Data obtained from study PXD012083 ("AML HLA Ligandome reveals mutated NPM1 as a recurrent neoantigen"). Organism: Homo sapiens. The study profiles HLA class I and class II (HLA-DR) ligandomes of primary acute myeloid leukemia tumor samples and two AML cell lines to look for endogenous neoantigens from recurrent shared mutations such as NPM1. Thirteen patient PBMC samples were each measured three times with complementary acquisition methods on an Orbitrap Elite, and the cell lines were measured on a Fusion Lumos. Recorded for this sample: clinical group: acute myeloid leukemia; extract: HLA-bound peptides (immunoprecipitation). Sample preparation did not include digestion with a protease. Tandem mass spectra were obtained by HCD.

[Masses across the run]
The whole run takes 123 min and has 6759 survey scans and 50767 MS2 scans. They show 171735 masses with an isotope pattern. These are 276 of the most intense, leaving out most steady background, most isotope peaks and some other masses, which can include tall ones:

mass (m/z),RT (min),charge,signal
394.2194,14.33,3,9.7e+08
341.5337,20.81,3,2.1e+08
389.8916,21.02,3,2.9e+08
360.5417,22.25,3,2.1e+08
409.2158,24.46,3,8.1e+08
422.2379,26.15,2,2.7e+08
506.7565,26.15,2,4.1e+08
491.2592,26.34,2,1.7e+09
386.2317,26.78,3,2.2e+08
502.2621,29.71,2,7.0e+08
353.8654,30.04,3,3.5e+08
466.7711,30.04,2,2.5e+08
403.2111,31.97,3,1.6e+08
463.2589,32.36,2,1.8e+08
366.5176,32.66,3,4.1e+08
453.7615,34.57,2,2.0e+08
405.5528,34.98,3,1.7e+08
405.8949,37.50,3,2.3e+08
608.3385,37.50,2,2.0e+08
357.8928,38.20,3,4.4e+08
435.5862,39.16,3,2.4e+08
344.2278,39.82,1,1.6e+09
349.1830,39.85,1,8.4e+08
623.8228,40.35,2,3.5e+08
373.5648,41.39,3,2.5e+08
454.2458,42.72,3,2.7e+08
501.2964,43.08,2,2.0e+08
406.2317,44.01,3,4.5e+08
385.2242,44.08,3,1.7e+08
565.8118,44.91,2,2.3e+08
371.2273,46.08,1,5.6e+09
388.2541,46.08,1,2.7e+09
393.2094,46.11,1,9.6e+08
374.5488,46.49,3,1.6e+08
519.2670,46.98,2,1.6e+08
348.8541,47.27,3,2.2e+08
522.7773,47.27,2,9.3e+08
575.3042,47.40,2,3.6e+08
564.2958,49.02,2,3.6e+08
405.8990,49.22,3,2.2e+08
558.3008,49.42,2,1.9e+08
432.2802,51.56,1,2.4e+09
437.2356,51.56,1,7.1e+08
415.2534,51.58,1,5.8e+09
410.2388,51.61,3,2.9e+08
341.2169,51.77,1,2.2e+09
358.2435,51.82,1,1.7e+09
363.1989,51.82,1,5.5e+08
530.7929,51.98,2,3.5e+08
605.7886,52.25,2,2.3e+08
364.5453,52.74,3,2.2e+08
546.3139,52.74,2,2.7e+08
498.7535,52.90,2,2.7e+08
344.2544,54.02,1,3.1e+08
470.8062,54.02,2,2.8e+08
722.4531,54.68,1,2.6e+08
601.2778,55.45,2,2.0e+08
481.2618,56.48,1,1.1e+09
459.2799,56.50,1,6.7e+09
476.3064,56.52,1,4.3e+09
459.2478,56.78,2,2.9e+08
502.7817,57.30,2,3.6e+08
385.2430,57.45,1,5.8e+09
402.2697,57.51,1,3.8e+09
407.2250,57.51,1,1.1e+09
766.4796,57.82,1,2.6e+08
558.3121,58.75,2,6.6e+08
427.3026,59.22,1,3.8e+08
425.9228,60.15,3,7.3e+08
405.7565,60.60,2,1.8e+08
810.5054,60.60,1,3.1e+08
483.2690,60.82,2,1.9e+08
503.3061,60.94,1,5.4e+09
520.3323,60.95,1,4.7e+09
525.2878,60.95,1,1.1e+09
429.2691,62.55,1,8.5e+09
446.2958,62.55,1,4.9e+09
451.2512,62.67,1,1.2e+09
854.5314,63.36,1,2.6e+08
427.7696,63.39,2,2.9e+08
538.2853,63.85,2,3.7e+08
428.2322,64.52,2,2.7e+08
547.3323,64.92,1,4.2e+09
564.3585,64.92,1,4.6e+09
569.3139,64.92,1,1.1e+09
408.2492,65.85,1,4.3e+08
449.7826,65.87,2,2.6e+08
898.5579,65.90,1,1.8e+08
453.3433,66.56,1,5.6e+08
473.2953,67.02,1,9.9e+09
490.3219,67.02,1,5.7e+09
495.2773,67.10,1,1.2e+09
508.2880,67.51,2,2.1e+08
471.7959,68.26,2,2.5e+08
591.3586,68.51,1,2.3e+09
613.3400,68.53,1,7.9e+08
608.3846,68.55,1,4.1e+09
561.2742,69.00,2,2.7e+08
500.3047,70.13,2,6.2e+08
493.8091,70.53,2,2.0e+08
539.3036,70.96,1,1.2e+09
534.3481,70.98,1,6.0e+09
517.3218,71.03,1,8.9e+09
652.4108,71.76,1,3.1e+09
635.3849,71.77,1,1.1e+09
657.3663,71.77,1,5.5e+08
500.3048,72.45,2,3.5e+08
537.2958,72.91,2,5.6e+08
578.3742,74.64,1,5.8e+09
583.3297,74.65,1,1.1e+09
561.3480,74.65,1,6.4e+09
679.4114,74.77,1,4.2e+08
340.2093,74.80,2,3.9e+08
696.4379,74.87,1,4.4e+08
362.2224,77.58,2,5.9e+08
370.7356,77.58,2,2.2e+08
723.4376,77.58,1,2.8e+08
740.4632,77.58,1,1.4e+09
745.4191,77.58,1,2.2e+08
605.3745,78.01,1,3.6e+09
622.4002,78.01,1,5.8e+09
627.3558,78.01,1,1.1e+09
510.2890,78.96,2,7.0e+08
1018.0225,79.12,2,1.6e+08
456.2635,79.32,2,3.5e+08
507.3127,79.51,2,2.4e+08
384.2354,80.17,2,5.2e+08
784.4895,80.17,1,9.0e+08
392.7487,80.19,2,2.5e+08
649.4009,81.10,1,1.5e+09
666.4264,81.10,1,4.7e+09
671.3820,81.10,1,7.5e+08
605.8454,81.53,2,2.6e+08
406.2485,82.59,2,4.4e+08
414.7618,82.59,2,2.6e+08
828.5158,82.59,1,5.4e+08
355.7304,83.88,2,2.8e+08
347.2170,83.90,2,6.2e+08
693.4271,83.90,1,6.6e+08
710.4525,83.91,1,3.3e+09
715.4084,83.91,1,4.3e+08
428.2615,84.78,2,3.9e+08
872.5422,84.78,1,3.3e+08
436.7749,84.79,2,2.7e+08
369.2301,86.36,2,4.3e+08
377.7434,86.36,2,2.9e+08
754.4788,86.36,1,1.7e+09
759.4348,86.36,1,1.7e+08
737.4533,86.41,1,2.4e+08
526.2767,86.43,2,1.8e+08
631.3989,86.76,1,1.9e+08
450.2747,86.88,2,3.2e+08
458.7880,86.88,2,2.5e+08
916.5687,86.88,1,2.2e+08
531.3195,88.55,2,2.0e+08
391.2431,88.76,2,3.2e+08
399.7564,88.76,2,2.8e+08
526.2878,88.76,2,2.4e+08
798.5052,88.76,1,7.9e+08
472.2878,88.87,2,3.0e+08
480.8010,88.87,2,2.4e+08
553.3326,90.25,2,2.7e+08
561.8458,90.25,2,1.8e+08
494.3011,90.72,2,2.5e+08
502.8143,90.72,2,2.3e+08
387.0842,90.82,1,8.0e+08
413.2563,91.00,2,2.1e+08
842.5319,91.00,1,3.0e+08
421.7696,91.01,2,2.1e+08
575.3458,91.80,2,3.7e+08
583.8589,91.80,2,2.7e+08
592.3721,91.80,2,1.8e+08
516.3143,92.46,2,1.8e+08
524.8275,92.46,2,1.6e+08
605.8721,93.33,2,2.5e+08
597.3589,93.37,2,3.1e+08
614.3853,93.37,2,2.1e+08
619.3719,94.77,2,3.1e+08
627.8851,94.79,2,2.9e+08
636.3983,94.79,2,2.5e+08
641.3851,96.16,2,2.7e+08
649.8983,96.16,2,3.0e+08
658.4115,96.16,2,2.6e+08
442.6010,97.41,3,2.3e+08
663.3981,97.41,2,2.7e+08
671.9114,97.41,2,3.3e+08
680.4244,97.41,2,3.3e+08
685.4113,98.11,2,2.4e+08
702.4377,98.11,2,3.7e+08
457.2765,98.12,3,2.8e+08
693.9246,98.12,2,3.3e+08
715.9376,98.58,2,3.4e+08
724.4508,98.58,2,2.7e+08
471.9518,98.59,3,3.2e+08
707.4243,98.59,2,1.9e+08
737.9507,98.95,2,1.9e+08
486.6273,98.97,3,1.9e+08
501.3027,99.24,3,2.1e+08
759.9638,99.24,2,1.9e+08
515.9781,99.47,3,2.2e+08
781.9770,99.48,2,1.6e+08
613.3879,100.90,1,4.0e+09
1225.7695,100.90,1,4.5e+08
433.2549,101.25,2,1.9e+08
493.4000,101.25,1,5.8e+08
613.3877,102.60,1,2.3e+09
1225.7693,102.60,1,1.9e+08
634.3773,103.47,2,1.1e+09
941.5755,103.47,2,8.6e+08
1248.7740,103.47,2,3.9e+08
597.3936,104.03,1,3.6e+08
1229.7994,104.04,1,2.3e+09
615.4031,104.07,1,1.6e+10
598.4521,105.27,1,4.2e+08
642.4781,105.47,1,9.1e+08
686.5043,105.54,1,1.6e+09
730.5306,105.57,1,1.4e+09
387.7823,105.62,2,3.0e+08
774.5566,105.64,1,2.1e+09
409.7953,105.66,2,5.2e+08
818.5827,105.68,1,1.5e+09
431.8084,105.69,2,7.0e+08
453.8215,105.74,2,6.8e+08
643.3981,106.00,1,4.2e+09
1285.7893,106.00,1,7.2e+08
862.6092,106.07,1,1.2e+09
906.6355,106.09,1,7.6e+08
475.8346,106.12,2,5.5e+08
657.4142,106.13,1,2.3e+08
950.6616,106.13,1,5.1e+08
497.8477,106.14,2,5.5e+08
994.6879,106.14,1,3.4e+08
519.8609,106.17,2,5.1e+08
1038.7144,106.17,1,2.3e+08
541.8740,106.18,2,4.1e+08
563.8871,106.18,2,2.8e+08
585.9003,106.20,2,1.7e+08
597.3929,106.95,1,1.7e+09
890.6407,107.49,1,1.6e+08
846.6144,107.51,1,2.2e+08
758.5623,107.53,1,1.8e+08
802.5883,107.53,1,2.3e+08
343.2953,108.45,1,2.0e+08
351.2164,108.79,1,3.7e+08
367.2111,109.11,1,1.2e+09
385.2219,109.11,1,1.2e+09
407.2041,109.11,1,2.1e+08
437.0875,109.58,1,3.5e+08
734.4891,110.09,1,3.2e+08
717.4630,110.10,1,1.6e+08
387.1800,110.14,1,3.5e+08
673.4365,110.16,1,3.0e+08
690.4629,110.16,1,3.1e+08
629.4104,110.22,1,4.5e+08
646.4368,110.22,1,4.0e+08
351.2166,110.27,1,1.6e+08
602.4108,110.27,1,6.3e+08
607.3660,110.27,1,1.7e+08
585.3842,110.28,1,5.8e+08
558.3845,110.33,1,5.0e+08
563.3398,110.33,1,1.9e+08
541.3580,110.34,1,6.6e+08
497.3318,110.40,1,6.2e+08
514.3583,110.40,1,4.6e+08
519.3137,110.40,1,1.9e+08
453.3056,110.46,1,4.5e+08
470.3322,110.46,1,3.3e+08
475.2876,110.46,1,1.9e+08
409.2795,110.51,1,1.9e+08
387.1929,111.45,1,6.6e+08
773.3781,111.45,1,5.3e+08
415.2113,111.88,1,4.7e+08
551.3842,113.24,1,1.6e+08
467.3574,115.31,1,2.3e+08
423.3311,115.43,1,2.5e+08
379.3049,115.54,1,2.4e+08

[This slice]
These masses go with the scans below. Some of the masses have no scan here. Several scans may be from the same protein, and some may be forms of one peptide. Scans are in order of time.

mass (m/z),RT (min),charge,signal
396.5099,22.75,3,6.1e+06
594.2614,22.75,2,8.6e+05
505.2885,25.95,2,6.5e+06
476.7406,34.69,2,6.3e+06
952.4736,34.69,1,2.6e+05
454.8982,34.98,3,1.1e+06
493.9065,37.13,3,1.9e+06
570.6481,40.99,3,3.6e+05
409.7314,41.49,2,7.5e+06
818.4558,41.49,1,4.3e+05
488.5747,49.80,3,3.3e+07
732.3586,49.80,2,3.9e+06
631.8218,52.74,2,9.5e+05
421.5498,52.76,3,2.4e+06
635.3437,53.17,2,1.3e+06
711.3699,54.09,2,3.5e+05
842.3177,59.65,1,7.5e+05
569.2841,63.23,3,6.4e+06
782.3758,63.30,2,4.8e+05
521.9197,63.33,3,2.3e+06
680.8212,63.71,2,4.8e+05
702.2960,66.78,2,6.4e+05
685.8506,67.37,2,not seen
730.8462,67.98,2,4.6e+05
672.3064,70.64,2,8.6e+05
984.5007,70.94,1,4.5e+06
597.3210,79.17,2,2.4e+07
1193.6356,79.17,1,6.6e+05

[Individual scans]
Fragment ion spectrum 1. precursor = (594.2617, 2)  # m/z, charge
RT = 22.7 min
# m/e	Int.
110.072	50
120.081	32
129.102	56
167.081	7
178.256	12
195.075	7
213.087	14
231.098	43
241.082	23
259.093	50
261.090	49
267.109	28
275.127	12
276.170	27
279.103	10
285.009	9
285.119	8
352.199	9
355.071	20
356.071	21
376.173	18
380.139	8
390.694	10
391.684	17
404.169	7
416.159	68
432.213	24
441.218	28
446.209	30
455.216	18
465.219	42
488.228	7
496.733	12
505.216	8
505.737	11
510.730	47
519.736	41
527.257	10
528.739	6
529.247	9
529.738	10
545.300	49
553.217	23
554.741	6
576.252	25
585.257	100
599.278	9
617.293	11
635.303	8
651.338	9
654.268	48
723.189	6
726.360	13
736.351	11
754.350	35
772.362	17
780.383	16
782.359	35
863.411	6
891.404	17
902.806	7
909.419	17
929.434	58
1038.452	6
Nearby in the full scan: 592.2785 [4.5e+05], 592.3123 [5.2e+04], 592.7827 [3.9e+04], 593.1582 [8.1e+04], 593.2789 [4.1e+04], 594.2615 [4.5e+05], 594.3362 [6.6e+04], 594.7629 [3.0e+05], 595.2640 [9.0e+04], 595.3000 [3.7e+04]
Explained peaks:
279.103  y2+ +EM
416.159  y3+ +H
553.217  y4+ +H
654.268  y5+ +T
782.359  y6+ +K
391.684  y6++
929.434  y7+ +F
465.219  y7++
529.738  y8++ +E
259.093  b2+ +EE
635.303  b5+ +FKT
772.362  b6+ +H
909.419  b7+ +H
455.216  b7++
1038.452  b8+ +E
519.736  b8++
261.090  y2-H2O+
241.082  b2-H2O+
617.293  b5-H2O+
754.350  b6-H2O+
891.404  b7-H2O+
446.209  b7-H2O++
510.730  b8-H2O++
231.098  a2+
585.257  precursor-H2O++
267.109  int HE
275.127  int HH
276.170  int FK
376.173  int THH
404.169  int HHE
505.216  int THHE
110.072  immonium H
120.081  immonium F
Top candidate: EEFKTHHEM
Match confidence: 99%
From: Bcl-2-associated transcription factor 1 (BCLAF1, Q9NYF8)

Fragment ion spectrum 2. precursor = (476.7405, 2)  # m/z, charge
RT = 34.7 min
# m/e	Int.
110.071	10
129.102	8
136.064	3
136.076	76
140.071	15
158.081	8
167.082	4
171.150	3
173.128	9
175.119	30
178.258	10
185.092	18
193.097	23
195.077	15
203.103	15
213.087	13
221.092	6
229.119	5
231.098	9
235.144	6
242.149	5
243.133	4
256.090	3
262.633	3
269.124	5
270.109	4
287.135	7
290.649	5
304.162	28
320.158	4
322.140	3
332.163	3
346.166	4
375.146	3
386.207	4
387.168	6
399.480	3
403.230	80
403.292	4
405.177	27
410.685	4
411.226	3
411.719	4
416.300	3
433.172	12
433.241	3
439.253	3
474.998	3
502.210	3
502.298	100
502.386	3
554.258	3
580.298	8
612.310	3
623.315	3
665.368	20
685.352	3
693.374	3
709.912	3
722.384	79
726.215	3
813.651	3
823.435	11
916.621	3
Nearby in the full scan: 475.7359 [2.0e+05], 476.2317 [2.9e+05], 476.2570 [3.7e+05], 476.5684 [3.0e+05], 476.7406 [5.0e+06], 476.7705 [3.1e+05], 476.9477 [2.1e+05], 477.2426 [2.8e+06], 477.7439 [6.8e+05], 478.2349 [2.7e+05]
Explained peaks:
175.119  y1+ +R
304.162  y2+ +E
403.230  y3+ +V
502.298  y4+ +V
665.368  y5+ +Y
722.384  y6+ +G
823.435  y7+ +T
231.098  b2+ +ET
287.135  y2-NH3+
386.207  y3-NH3+
213.087  b2-H2O+
270.109  b3-H2O+
433.172  b4-H2O+
203.103  a2+
193.097  int GY-CO
221.092  int GY
229.119  int VE
320.158  int GYV
322.140  int TGY
136.076  immonium Y
Top candidate: ETGYVVER
Match confidence: 99%
From: Bcl-2-associated transcription factor 1 (BCLAF1, Q9NYF8)

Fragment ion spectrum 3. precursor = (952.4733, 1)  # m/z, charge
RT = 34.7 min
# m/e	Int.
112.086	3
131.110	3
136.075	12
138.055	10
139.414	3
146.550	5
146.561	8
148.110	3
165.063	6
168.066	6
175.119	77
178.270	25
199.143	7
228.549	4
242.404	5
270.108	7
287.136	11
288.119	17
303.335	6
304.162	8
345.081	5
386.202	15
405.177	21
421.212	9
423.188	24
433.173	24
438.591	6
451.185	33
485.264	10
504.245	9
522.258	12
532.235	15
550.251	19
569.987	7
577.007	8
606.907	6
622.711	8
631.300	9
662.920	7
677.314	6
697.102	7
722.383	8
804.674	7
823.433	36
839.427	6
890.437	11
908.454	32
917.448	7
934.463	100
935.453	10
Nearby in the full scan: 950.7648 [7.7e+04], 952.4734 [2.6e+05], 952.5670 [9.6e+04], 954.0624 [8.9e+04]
Same neutral mass as scan 2, in a different charge state and at about the same time. Recurring here: scan 2's y1+, y2+, y6+ and y7+.
Explained peaks:
175.119  y1+ +R
304.162  y2+ +E
722.383  y6+
823.433  y7+ +T
288.119  b3+ +ETG
451.185  b4+ +Y
550.251  b5+ +V
433.173  b4-H2O+
532.235  b5-H2O+
423.188  a4+
522.258  a5+
934.463  precursor-H2O+
935.453  precursor-NH3+
199.143  int VV
112.086  immonium R-NH3
136.075  immonium Y
Top candidate: ETGYVVER
Match confidence: 99%
From: Bcl-2-associated transcription factor 1 (BCLAF1, Q9NYF8)

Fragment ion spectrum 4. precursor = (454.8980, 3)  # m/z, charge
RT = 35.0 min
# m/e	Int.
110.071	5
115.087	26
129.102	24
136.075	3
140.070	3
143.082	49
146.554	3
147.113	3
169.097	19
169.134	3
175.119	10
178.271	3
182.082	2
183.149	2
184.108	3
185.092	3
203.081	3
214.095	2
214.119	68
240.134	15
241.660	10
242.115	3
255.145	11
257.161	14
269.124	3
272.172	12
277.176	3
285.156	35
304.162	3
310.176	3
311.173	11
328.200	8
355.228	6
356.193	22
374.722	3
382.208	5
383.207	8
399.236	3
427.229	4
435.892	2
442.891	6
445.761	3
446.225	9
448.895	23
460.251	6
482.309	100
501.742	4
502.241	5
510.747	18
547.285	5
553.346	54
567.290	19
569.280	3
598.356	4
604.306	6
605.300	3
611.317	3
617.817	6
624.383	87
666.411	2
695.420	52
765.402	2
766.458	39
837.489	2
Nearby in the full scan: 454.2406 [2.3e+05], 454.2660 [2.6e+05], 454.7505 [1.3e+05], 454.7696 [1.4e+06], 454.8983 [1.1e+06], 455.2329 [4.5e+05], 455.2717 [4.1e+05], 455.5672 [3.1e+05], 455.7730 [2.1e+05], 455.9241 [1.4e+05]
Explained peaks:
175.119  y1+ +R
304.162  y2+ +E
460.251  y4+ +GV
547.285  y5+ +S
604.306  y6+ +G
446.225  y8++ +RM
510.747  y9++ +E
567.290  y10++ +I
617.817  y11++ +T
501.742  y9-H2O++
502.241  y9-NH3++
611.317  b5-NH3+
448.895  precursor-H2O+++
Top candidate: QTIERMGSGVER
Match confidence: 90%
From: Heterogeneous nuclear ribonucleoprotein M (HNRNPM, P52272)

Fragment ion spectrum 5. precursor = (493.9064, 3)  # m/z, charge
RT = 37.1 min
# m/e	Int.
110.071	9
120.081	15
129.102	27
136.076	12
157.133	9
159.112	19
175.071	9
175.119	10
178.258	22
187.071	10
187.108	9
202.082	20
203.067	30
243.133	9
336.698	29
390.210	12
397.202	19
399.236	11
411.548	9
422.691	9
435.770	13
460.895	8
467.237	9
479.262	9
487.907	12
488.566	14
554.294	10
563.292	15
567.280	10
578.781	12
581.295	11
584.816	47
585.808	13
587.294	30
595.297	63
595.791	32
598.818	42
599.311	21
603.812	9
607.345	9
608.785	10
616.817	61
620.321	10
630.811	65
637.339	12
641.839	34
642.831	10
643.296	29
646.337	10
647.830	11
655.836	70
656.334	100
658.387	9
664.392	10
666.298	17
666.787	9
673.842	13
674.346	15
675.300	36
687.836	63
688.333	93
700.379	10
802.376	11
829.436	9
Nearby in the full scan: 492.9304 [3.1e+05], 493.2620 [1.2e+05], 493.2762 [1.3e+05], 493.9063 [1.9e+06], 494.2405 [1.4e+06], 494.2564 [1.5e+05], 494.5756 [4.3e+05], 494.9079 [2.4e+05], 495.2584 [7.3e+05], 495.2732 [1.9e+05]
Explained peaks:
243.133  b2+ +LE
399.236  b3+ +R
587.294  b5+ +MG
700.379  b6+ +L
829.436  b7+ +E
595.297  b10++ +RM[Oxidation]G
630.811  b11++ +A
687.836  b12++ +N
202.082  y2-H2O+
203.067  y2-NH3+
675.300  y12-NH3++
487.907  precursor-H2O+++
688.333  b12++ 13C
Top candidate: LERMGLERM[Oxidation]GANS
Match confidence: 99%
From: Heterogeneous nuclear ribonucleoprotein M (HNRNPM, P52272)

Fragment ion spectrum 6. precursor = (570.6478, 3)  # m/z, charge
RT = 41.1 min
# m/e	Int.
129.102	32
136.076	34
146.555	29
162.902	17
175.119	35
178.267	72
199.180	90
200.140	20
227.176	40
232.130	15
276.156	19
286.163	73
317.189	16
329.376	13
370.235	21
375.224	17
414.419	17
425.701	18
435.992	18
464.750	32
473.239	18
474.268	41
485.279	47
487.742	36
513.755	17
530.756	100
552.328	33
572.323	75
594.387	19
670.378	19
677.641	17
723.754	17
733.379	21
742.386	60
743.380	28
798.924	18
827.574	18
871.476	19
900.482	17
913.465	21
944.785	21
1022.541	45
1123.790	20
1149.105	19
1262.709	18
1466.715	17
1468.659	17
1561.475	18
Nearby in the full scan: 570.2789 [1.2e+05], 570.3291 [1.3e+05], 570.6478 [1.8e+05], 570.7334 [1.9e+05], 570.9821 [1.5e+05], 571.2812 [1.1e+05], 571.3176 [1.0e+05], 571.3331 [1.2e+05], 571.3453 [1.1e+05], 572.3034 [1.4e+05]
Explained peaks:
175.119  y1+ +R
474.268  y4+ +GIE
286.163  y5++ +P
670.378  y6+ +V
871.476  y9+ +GGS
464.750  y10++ +G
742.386  y17++
798.924  y18++ +I
227.176  b2+ +II
1466.715  y17-NH3+
733.379  y17-H2O++
1022.541  b13-H2O+
199.180  a2+
Top candidate: IIAKQGGGGGGGSVPGIER
Match confidence: 90%
From: Heterogeneous nuclear ribonucleoprotein M (HNRNPM, P52272)

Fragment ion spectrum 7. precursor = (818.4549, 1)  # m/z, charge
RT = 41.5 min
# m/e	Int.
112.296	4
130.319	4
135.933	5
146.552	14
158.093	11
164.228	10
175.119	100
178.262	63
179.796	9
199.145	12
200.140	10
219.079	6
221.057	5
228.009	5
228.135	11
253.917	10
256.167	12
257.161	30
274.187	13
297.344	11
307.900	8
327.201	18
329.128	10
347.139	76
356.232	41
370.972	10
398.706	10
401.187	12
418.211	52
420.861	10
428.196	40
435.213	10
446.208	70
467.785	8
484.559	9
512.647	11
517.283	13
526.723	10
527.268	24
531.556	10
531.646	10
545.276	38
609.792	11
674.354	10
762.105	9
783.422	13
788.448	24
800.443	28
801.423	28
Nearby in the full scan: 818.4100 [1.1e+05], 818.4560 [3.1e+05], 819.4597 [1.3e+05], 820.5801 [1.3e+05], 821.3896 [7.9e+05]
Explained peaks:
175.119  y1+ +R
274.187  y2+ +V
219.079  b2+ +SM
347.139  b4+ +AG
446.208  b5+ +V
545.276  b6+ +V
329.128  b4-H2O+
428.196  b5-H2O+
527.268  b6-H2O+
418.211  a5+
517.283  a6+
800.443  precursor-H2O+
801.423  precursor-NH3+
199.145  int VV
228.135  int AGV
256.167  int GVV
327.201  int AGVV
Top candidate: SMAGVVVR
Match confidence: 98%
From: Heterogeneous nuclear ribonucleoprotein M (HNRNPM, P52272)

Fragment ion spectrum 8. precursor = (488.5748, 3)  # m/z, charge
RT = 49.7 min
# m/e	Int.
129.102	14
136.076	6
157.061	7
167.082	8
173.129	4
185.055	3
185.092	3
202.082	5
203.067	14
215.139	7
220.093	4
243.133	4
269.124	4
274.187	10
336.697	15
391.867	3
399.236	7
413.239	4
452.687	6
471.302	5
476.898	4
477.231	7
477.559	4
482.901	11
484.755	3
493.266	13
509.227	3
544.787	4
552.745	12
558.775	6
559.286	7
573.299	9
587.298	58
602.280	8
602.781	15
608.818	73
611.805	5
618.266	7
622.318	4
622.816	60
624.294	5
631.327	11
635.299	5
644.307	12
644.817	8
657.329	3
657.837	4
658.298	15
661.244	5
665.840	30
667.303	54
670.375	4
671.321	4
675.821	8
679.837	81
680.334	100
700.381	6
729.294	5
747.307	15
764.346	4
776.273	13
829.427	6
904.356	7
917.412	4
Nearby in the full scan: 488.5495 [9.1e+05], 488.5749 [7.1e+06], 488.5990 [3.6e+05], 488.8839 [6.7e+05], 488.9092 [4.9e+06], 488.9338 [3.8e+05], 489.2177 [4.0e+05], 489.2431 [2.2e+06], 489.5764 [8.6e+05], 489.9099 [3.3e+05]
Against scan 5, the neutral mass is about 15.99 Da lighter. Recurring here: that scan's b2+, b3+, b5+, b6+ and b7+. Moved by the same mass, divided by the ion's charge: that scan's b11++ to 622.816, b12++ to 679.837.
Explained peaks:
220.093  y2+ +NS
635.299  y6+
675.821  y12++
243.133  b2+ +LE
399.236  b3+ +R
587.298  b5+ +MG
700.381  b6+ +L
829.427  b7+ +E
493.266  b8++ +R
622.816  b11++ +MGA
679.837  b12++ +N
202.082  y2-H2O+
203.067  y2-NH3+
618.266  y6-NH3+
747.307  y7-NH3+
917.412  y9-NH3+
602.781  y11-NH3++
667.303  y12-NH3++
484.755  b8-NH3++
671.321  b12-NH3++
215.139  a2+
482.901  precursor-NH3+++
680.334  b12++ 13C
Top candidate: LERMGLERMGANS
Match confidence: 99%
From: Heterogeneous nuclear ribonucleoprotein M (HNRNPM, P52272)

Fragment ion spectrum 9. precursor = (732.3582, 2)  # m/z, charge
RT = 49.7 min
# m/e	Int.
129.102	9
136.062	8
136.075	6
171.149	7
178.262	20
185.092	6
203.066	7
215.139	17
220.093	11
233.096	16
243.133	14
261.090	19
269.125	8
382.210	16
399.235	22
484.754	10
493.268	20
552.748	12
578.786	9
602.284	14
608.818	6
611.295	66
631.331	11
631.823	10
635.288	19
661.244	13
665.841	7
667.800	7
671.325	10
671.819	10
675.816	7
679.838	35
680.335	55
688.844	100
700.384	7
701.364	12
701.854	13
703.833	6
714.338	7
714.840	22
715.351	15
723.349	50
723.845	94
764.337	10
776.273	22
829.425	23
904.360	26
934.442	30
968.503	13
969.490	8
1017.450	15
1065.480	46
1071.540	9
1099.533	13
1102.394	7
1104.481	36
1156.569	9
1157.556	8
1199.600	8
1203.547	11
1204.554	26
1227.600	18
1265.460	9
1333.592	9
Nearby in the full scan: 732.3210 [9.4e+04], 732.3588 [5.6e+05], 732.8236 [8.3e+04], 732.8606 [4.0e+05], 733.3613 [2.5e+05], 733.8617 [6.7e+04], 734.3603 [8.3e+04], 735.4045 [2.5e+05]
Same neutral mass as scan 8, in a different charge state and at about the same time. Shared peaks include that scan's b3+, b6+, b7+, b8++, b12++, y2+, y6+ and y12++.
Explained peaks:
220.093  y2+ +NS
635.288  y6+
764.337  y7+ +E
934.442  y9+ +GL
1065.480  y10+ +M
611.295  y11++ +R
675.816  y12++ +E
243.133  b2+ +LE
399.235  b3+ +R
700.384  b6+ +MGL
829.425  b7+ +E
493.268  b8++ +R
679.838  b12++
203.066  y2-NH3+
1204.554  y11-NH3+
602.284  y11-H2O++
1333.592  y12-NH3+
382.210  b3-NH3+
968.503  b8-NH3+
484.754  b8-NH3++
1099.533  b9-NH3+
1156.569  b10-NH3+
578.786  b10-NH3++
1227.600  b11-NH3+
671.325  b12-NH3++
215.139  a2+
723.349  precursor-H2O++
723.845  precursor-NH3++
680.335  b12++ 13C
Top candidate: LERMGLERMGANS
Match confidence: 99%
From: Heterogeneous nuclear ribonucleoprotein M (HNRNPM, P52272)

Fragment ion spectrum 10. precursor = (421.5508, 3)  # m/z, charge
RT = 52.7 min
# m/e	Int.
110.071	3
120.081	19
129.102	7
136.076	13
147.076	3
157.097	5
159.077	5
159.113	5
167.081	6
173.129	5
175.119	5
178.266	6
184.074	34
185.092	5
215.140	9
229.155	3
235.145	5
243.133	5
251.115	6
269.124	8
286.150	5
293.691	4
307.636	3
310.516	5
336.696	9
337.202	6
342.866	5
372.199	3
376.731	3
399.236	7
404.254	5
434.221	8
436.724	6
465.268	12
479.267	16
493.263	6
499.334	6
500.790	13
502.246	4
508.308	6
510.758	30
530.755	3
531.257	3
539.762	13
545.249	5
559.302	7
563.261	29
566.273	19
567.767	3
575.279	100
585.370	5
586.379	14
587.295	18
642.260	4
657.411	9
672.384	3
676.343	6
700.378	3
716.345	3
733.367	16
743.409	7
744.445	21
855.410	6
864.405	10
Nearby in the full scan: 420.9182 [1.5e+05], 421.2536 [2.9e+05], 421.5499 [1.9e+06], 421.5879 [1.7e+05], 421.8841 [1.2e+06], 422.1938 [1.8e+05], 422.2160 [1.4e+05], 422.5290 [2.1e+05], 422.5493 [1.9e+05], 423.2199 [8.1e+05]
Against scan 9, this peptide measures about 201.07 Da lighter. Shared peaks include that scan's b2+, b3+, b6+ and b8++. Shifted by that mass, divided by the ion's charge: that scan's y6+ to 434.221 (y4+ here), y7+ to 563.261 (y5+ here), y9+ to 733.367 (y7+ here), y10+ to 864.405 (y8+ here), y11++ to 510.758 (y9++ here).
Explained peaks:
147.076  y2+ +GA
434.221  y4+ +RM
563.261  y5+ +E
676.343  y6+ +L
733.367  y7+ +G
864.405  y8+ +M
510.758  y9++ +R
575.279  y10++ +E
243.133  b2+ +LE
399.236  b3+ +R
587.295  b5+ +MG
700.378  b6+ +L
493.263  b8++ +ER
545.249  y5-H2O+
716.345  y7-NH3+
502.246  y9-NH3++
566.273  y10-H2O++
215.140  a2+
559.302  a5+
672.384  a6+
286.150  int ER
Top candidate: LERMGLERMGA
Match confidence: 99%
From: Heterogeneous nuclear ribonucleoprotein M (HNRNPM, P52272)

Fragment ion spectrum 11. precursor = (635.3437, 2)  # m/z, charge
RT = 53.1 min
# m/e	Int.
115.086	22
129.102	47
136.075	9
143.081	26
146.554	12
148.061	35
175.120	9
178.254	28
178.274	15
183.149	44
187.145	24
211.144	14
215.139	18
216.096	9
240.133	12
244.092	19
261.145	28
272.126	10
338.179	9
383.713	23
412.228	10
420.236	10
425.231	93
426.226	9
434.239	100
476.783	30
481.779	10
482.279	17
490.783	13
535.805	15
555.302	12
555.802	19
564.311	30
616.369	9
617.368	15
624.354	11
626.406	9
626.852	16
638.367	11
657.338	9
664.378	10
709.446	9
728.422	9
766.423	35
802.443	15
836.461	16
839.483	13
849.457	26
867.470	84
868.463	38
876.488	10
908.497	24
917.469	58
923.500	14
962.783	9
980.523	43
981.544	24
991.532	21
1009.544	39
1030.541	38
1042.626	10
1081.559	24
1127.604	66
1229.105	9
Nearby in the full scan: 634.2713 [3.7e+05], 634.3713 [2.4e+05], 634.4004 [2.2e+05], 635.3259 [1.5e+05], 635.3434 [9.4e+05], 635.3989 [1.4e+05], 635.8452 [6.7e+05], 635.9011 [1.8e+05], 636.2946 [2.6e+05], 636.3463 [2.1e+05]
Explained peaks:
148.061  y1+ +E
261.145  y2+ +I
802.443  y7+
917.469  y8+ +D
1127.604  y10+ +PI
564.311  y10++
143.081  b2+ +AA
240.133  b3+ +P
624.354  b6+ +IDR
908.497  b9+ +VGQ
1009.544  b10+ +T
555.302  y10-H2O++
991.532  b10-H2O+
115.086  a2+
981.544  a10+
638.367  int PIDRVG
Top candidate: AAPIDRVGQTIE
Match confidence: 99%
From: Heterogeneous nuclear ribonucleoprotein M (HNRNPM, P52272)

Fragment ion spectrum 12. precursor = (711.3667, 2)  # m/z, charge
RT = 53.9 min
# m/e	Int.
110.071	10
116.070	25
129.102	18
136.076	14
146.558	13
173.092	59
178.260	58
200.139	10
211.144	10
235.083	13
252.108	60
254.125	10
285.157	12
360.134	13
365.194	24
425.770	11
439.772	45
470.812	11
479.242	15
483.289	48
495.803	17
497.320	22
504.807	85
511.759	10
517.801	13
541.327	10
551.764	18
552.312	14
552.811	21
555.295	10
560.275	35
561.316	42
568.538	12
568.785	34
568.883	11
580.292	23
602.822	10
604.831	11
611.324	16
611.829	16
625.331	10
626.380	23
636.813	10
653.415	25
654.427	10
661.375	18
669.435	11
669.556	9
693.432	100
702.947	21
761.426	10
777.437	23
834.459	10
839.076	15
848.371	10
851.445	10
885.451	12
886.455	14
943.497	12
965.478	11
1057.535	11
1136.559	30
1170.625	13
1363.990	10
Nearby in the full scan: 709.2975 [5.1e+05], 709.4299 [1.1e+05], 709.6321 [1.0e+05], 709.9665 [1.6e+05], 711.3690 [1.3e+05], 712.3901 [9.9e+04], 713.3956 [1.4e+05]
Explained peaks:
116.070  y1+ +P
173.092  y2+ +G
943.497  y10+
1057.535  y11+ +N
1170.625  y12+ +L
252.108  b2+ +NH
365.194  b3+ +L
479.242  b4+ +N
777.437  b7+ +KGI
834.459  b8+ +G
511.759  b10++ +MG
1136.559  b11+ +N
568.785  b11++
625.331  b12++ +I
235.083  b2-NH3+
560.275  b11-NH3++
285.157  int GNI
360.134  int GMGN
110.071  immonium H
Top candidate: NHLNKGIGMGNIGP
Match confidence: 99%
From: Heterogeneous nuclear ribonucleoprotein M (HNRNPM, P52272)

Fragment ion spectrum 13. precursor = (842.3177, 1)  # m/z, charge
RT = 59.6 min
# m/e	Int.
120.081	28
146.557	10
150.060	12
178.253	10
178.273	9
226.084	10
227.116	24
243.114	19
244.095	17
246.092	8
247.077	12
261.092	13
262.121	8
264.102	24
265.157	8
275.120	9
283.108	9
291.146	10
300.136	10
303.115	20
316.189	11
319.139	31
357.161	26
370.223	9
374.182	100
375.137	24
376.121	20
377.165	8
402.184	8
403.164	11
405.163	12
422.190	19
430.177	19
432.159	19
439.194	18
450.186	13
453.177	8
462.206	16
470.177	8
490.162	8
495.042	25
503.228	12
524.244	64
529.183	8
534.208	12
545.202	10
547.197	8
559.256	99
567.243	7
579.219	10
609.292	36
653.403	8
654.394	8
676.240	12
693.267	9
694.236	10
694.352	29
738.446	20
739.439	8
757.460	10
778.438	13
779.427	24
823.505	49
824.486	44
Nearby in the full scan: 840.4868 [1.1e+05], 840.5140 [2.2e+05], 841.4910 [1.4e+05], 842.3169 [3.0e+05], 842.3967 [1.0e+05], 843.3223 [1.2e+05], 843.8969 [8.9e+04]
Explained peaks:
150.060  y1+ +M
264.102  y2+ +N
262.121  b3+ +FGG
319.139  b4+ +G
450.186  b5+ +M
579.219  b6+ +E
693.267  b7+ +N
246.092  y2-H2O+
375.137  y3-H2O+
676.240  b7-NH3+
291.146  a4+
422.190  a5+
120.081  immonium F
Top candidate: FGGGMENM
Match confidence: 90%
From: Heterogeneous nuclear ribonucleoprotein M (HNRNPM, P52272)

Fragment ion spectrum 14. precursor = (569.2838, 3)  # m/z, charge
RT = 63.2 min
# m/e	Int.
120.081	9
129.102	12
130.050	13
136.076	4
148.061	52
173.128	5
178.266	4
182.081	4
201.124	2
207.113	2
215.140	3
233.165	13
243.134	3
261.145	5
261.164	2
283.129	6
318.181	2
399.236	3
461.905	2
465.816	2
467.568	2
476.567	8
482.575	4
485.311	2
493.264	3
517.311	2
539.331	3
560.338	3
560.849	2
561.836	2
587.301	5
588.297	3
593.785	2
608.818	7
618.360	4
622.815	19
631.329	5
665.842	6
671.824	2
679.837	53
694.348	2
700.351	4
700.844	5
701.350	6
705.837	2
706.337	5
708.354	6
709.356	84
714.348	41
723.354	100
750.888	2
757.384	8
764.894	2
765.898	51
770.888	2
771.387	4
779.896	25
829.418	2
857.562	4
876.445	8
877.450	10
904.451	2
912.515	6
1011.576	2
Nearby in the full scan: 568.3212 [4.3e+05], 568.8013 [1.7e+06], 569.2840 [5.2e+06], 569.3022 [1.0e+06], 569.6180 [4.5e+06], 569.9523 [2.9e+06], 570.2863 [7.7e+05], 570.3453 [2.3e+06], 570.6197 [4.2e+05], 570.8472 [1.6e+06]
Relative to scan 8, this peptide measures about 242.13 Da heavier. Shared peaks include that scan's b2+, b3+, b5+, b7+, b8++, b11++ and b12++.
Explained peaks:
148.061  y1+ +E
261.145  y2+ +L
243.134  b2+ +LE
399.236  b3+ +R
587.301  b5+ +MG
829.418  b7+ +LE
493.264  b8++ +R
622.815  b11++ +MGA
679.837  b12++ +N
723.354  b13++ +S
779.896  b14++ +L
130.050  y1-H2O+
714.348  b13-H2O++
770.888  b14-H2O++
771.387  b14-NH3++
215.140  a2+
173.128  int SL-CO
201.124  int SL
Top candidate: LERMGLERMGANSLE
Match confidence: 99%
From: Heterogeneous nuclear ribonucleoprotein M (HNRNPM, P52272)

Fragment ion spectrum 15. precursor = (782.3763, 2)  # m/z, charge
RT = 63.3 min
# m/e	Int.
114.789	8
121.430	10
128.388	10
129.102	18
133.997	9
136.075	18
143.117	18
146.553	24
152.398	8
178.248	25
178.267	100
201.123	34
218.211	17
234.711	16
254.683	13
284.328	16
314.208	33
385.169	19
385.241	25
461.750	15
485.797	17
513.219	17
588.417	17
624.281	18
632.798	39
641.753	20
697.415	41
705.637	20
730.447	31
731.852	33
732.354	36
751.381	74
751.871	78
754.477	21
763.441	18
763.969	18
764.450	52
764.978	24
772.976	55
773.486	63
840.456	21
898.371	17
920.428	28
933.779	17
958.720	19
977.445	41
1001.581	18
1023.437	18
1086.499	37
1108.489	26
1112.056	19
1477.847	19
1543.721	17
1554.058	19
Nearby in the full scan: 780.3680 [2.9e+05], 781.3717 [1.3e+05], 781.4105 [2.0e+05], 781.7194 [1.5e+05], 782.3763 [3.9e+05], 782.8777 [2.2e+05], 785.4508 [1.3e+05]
Explained peaks:
920.428  y8+
977.445  y9+ +G
1108.489  y10+ +M
632.798  y11++ +R
1086.499  b10+
624.281  y11-NH3++
143.117  a2+
Top candidate: GLERMGPVMDRMAT
Match confidence: 90%
From: Heterogeneous nuclear ribonucleoprotein M (HNRNPM, P52272)

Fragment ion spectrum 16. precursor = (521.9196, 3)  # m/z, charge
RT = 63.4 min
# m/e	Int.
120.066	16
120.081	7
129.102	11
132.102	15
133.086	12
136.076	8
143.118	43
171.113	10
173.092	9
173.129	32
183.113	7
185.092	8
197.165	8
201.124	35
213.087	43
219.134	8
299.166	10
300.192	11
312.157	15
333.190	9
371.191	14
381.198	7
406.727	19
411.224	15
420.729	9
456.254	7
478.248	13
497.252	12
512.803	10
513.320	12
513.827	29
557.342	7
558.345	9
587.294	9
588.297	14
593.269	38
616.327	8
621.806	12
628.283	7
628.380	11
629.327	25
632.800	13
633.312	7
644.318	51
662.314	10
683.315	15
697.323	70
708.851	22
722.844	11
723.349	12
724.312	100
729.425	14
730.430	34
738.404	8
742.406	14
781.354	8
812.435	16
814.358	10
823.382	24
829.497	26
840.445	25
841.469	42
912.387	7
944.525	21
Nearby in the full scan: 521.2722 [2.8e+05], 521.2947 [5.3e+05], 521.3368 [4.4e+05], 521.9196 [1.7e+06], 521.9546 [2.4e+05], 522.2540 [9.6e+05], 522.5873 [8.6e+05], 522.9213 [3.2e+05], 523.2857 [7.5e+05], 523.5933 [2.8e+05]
Explained peaks:
120.066  y1+ +T
478.248  y4+ +RMA
593.269  y5+ +D
724.312  y6+ +M
823.382  y7+ +V
632.800  y11++
697.323  y12++ +E
171.113  b2+ +GL
456.254  b4+ +ER
587.294  b5+ +M
644.318  b6+ +G
371.191  b7++ +P
840.445  b8+ +V
420.729  b8++
621.806  b11++ +MDR
722.844  b13++ +MA
173.092  y2-H2O+
723.349  b7-H2O+
143.118  a2+
616.327  a6+
Top candidate: GLERMGPVMDRMAT
Match confidence: 99%
From: Heterogeneous nuclear ribonucleoprotein M (HNRNPM, P52272)

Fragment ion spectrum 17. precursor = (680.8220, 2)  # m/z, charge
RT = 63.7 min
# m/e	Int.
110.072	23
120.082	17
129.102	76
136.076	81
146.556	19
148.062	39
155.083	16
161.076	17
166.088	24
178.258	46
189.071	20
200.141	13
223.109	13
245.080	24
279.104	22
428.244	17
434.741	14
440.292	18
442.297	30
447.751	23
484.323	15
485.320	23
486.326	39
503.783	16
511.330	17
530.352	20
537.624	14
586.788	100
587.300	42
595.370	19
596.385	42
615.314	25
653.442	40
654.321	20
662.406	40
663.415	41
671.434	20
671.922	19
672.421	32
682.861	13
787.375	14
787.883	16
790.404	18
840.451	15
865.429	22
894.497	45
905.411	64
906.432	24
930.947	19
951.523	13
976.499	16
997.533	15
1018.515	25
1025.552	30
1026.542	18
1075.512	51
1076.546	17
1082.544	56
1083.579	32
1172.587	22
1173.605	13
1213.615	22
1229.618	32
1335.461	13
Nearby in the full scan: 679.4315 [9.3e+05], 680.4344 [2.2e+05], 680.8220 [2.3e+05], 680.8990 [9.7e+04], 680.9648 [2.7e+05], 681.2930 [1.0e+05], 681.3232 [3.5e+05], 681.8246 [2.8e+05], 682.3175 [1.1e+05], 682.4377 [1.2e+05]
Explained peaks:
148.062  y1+ +E
279.104  y2+ +M
790.404  y8+
905.411  y9+ +D
1018.515  y10+ +I
1075.512  y11+ +G
1172.587  y12+ +P
586.788  y12++
1229.618  y13+ +G
615.314  y13++
189.071  b2+ +MG
840.451  b8+
1082.544  b12+
1213.615  b13+ +M
161.076  a2+
Top candidate: MGPGIDRLGGAGME
Match confidence: 99%
From: Heterogeneous nuclear ribonucleoprotein M (HNRNPM, P52272)

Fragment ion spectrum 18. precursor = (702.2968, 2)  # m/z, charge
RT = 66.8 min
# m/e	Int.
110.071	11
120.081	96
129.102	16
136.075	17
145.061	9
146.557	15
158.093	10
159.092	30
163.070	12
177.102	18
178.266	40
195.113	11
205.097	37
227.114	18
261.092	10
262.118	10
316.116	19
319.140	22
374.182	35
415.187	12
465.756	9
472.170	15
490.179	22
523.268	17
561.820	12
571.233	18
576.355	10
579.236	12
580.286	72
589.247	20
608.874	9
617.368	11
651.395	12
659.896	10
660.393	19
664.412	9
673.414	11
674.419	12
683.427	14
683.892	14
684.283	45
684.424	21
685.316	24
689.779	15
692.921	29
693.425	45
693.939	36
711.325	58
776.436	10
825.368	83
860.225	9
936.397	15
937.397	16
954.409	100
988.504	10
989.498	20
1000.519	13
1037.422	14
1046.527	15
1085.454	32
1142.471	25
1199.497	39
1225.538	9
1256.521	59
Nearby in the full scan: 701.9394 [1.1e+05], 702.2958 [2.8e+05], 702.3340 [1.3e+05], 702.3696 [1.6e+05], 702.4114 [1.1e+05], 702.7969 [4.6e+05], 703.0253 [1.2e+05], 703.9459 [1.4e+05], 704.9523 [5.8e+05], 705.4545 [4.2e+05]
Compared with scan 13, this peptide measures about 561.27 Da heavier. The peaks in common include that scan's b3+ and b4+. Shifted by that mass: that scan's y1+ to 711.325 (y7+ here), y2+ to 825.368 (y8+ here).
Explained peaks:
163.070  y2+ +SG
523.268  y5+ +RFG
580.286  y6+ +G
711.325  y7+ +M
825.368  y8+ +N
954.409  y9+ +E
1085.454  y10+ +M
1142.471  y11+ +G
1199.497  y12+ +G
1256.521  y13+ +G
205.097  b2+ +FG
262.118  b3+ +G
319.140  b4+ +G
1037.422  b10+
145.061  y2-H2O+
936.397  y9-H2O+
937.397  y9-NH3+
177.102  a2+
261.092  int ME
120.081  immonium F
Top candidate: FGGGMENMGRFGSG
Match confidence: 99%
From: Heterogeneous nuclear ribonucleoprotein M (HNRNPM, P52272)

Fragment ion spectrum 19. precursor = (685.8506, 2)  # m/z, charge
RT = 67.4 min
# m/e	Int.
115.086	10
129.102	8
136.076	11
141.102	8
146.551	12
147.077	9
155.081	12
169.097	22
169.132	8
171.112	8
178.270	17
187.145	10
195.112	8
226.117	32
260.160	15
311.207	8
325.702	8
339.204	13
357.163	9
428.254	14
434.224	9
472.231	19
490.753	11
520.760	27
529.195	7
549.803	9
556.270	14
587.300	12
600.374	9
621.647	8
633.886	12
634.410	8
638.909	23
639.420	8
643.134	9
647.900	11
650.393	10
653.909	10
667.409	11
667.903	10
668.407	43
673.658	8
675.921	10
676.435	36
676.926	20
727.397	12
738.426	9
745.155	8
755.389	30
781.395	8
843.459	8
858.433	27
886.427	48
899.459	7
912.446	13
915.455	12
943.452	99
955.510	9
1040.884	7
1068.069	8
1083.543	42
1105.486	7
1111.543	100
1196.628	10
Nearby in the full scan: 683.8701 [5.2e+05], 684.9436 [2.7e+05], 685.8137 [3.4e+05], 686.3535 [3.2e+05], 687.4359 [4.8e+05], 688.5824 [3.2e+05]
Explained peaks:
147.077  y2+ +GA
260.160  y3+ +L
428.254  y5+ +PA
587.300  b5+
755.389  b7+ +PA
886.427  b8+ +M
943.452  b9+ +G
472.231  b9++
520.760  b10++ +P
1111.543  b11+ +A
556.270  b11++
727.397  a7+
858.433  a8+
915.455  a9+
1083.543  a11+
226.117  int GPA
339.204  int GPAL
357.163  int MGPA
Top candidate: LERMGPAMGPALGA
Match confidence: 99%
From: Heterogeneous nuclear ribonucleoprotein M (HNRNPM, P52272)

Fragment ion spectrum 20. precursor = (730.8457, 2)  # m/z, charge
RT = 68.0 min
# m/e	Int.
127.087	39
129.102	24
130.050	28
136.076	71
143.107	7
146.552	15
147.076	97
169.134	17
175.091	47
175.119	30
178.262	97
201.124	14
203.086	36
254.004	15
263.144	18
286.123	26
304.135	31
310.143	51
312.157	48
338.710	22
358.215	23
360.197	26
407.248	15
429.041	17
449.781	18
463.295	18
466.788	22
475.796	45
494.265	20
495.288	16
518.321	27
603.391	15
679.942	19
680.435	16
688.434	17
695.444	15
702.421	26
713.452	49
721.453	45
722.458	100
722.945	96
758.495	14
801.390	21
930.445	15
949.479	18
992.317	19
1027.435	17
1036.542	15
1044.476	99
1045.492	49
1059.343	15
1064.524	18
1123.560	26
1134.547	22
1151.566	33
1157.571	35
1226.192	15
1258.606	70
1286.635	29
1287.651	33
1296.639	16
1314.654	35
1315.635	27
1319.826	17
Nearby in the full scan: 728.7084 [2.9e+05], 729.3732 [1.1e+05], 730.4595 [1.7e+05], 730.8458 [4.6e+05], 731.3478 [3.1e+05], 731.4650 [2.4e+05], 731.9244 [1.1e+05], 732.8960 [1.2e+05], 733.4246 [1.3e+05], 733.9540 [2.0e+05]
Explained peaks:
147.076  y1+ +Q
310.143  y2+ +Y
801.390  y6+
930.445  y7+ +E
1044.476  y8+ +N
1157.571  y9+ +L
1258.606  y10+ +T
203.086  b2+ +AM
304.135  b3+ +T
1064.524  b9+
1151.566  b10+ +S
130.050  y1-NH3+
1027.435  y8-NH3+
286.123  b3-H2O+
1134.547  b10-NH3+
175.091  a2+
1123.560  a10+
136.076  immonium Y
Top candidate: AMTLNERFTSYQ
Match confidence: 99%
From: Bcl-2-associated transcription factor 1 (BCLAF1, Q9NYF8)

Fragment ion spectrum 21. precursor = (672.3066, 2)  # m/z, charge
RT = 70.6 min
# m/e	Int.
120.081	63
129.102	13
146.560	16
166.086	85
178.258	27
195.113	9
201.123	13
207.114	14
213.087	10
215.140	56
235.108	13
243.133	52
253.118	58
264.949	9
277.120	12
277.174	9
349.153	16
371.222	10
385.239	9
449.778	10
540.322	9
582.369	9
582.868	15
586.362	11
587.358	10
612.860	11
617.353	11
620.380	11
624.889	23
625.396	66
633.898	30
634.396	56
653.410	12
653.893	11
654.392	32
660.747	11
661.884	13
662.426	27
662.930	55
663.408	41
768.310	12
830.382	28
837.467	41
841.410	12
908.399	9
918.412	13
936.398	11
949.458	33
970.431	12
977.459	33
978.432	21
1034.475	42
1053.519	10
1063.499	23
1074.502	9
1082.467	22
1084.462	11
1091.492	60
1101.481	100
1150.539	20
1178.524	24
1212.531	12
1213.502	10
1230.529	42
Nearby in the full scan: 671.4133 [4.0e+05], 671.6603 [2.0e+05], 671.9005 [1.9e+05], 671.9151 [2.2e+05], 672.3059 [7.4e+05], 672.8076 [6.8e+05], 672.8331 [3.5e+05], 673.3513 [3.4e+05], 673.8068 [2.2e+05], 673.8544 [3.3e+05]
Explained peaks:
166.086  y1+ +F
253.118  y2+ +S
970.431  y9+
1101.481  y10+ +M
1230.529  y11+ +E
243.133  b2+ +IE
830.382  b7+
977.459  b8+ +F
1034.475  b9+ +G
1091.492  b10+ +G
1178.524  b11+ +S
235.108  y2-H2O+
349.153  y4-H2O+
1084.462  y10-NH3+
1213.502  y11-NH3+
215.140  a2+
949.458  a8+
1063.499  a10+
1150.539  a11+
120.081  immonium F
Top candidate: IEMERGNFGGSF
Match confidence: 99%
From: Heterogeneous nuclear ribonucleoprotein M (HNRNPM, P52272)

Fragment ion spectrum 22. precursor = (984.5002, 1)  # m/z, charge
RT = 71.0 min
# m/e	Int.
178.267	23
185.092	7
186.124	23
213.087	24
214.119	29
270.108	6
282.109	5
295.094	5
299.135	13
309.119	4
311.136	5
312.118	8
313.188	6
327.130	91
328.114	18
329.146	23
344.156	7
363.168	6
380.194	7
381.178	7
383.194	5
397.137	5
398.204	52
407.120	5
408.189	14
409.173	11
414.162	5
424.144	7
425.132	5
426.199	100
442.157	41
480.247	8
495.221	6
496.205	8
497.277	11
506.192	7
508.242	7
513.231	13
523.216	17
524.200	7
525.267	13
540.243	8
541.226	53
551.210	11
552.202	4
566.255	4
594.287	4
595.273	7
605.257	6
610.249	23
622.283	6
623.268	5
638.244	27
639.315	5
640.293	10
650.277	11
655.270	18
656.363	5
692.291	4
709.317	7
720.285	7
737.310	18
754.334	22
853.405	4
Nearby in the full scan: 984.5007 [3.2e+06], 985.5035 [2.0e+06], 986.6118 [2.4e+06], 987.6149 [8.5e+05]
Explained peaks:
656.363  y6+
214.119  b2+ +NV
329.146  b3+ +D
426.199  b4+ +P
541.226  b5+ +D
655.270  b6+ +N
754.334  b7+ +V
853.405  b8+ +V
408.189  b4-H2O+
409.173  b4-NH3+
523.216  b5-H2O+
524.200  b5-NH3+
638.244  b6-NH3+
737.310  b7-NH3+
186.124  a2+
398.204  a4+
513.231  a5+
313.188  int NVV
327.130  int PDN
328.114  int DPD
442.157  int DPDN
525.267  int PDNVV
Top candidate: NVDPDNVVL
Match confidence: 99%
From: Growth arrest and DNA damage-inducible protein GADD45 alpha (GADD45A, P24522)

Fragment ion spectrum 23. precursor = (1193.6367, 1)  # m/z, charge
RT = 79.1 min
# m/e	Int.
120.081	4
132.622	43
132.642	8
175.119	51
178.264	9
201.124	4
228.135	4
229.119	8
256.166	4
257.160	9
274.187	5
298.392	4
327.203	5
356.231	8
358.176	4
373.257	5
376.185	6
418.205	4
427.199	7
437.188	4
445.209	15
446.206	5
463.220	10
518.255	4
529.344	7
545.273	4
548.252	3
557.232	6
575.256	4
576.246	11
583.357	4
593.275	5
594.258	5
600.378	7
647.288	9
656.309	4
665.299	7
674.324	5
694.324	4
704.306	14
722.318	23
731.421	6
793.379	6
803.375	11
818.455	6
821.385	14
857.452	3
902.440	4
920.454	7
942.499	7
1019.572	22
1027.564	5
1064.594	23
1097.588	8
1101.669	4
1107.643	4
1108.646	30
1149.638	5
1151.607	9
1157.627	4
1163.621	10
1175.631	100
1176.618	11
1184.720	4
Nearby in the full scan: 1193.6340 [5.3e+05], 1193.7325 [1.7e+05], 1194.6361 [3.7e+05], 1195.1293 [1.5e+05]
Relative to scan 7, the neutral mass is about 375.18 Da heavier. The peaks in common include that scan's y1+ and y2+. Moved by the same mass: scan 7's b2+ to 594.258 (b5+ here), b4+ to 722.318 (b7+ here), b5+ to 821.385 (b8+ here), b6+ to 920.454 (b9+ here).
Explained peaks:
175.119  y1+ +R
274.187  y2+ +V
373.257  y3+ +V
529.344  y5+ +GV
600.378  y6+ +A
731.421  y7+ +M
818.455  y8+ +S
1064.594  y10+ +VF
229.119  b2+ +EV
376.185  b3+ +F
463.220  b4+ +S
594.258  b5+ +M
665.299  b6+ +A
722.318  b7+ +G
821.385  b8+ +V
920.454  b9+ +V
583.357  y6-NH3+
576.246  b5-H2O+
647.288  b6-H2O+
704.306  b7-H2O+
803.375  b8-H2O+
902.440  b9-H2O+
201.124  a2+
694.324  a7+
1175.631  precursor-H2O+
1176.618  precursor-NH3+
228.135  int AGV
256.166  int GVV
327.203  int AGVV
437.188  int FSMA
120.081  immonium F
Top candidate: EVFSMAGVVVR
Match confidence: 99%
From: Heterogeneous nuclear ribonucleoprotein M (HNRNPM, P52272)

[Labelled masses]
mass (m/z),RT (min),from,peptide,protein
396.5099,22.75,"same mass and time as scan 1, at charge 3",EEFKTHHEM,BCLAF1
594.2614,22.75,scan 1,EEFKTHHEM,BCLAF1
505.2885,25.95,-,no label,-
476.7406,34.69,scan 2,ETGYVVER,BCLAF1
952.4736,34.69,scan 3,ETGYVVER,BCLAF1
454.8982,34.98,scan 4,QTIERMGSGVER,HNRNPM
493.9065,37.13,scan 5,LERMGLERM[Oxidation]GANS,HNRNPM
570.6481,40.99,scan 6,IIAKQGGGGGGGSVPGIER,HNRNPM
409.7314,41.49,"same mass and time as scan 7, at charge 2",SMAGVVVR,HNRNPM
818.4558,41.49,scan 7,SMAGVVVR,HNRNPM
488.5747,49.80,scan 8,LERMGLERMGANS,HNRNPM
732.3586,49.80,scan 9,LERMGLERMGANS,HNRNPM
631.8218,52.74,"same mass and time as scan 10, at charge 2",LERMGLERMGA,HNRNPM
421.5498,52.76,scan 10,LERMGLERMGA,HNRNPM
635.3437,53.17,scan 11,AAPIDRVGQTIE,HNRNPM
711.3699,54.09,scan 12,NHLNKGIGMGNIGP,HNRNPM
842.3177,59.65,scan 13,FGGGMENM,HNRNPM
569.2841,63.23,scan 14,LERMGLERMGANSLE,HNRNPM
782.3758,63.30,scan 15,GLERMGPVMDRMAT,HNRNPM
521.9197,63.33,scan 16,GLERMGPVMDRMAT,HNRNPM
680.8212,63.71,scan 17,MGPGIDRLGGAGME,HNRNPM
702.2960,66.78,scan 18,FGGGMENMGRFGSG,HNRNPM
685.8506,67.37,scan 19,LERMGPAMGPALGA,HNRNPM
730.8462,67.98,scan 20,AMTLNERFTSYQ,BCLAF1
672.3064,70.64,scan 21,IEMERGNFGGSF,HNRNPM
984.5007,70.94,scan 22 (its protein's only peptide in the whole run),NVDPDNVVL,GADD45A (rests on one peptide)
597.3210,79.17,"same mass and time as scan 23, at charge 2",EVFSMAGVVVR,HNRNPM
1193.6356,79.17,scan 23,EVFSMAGVVVR,HNRNPM

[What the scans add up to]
- Scans 1, 2, 3 and 20: 3 peptides of Bcl-2-associated transcription factor 1 (BCLAF1, Q9NYF8). These scans cover residues 463-470, 625-636 and 775-783 of its 920 residues.
- Scans 4, 5, 6, 7, 8, 9, 10, 11, 12, 13, 14, 15, 16, 17, 18, 19, 21 and 23: 15 peptides of Heterogeneous nuclear ribonucleoprotein M (HNRNPM, P52272). These scans cover residues 222-232, 318-331, 353-366, 385-417, 498-517, 540-553, 563-577, 589-602 and 623-634 of its 730 residues.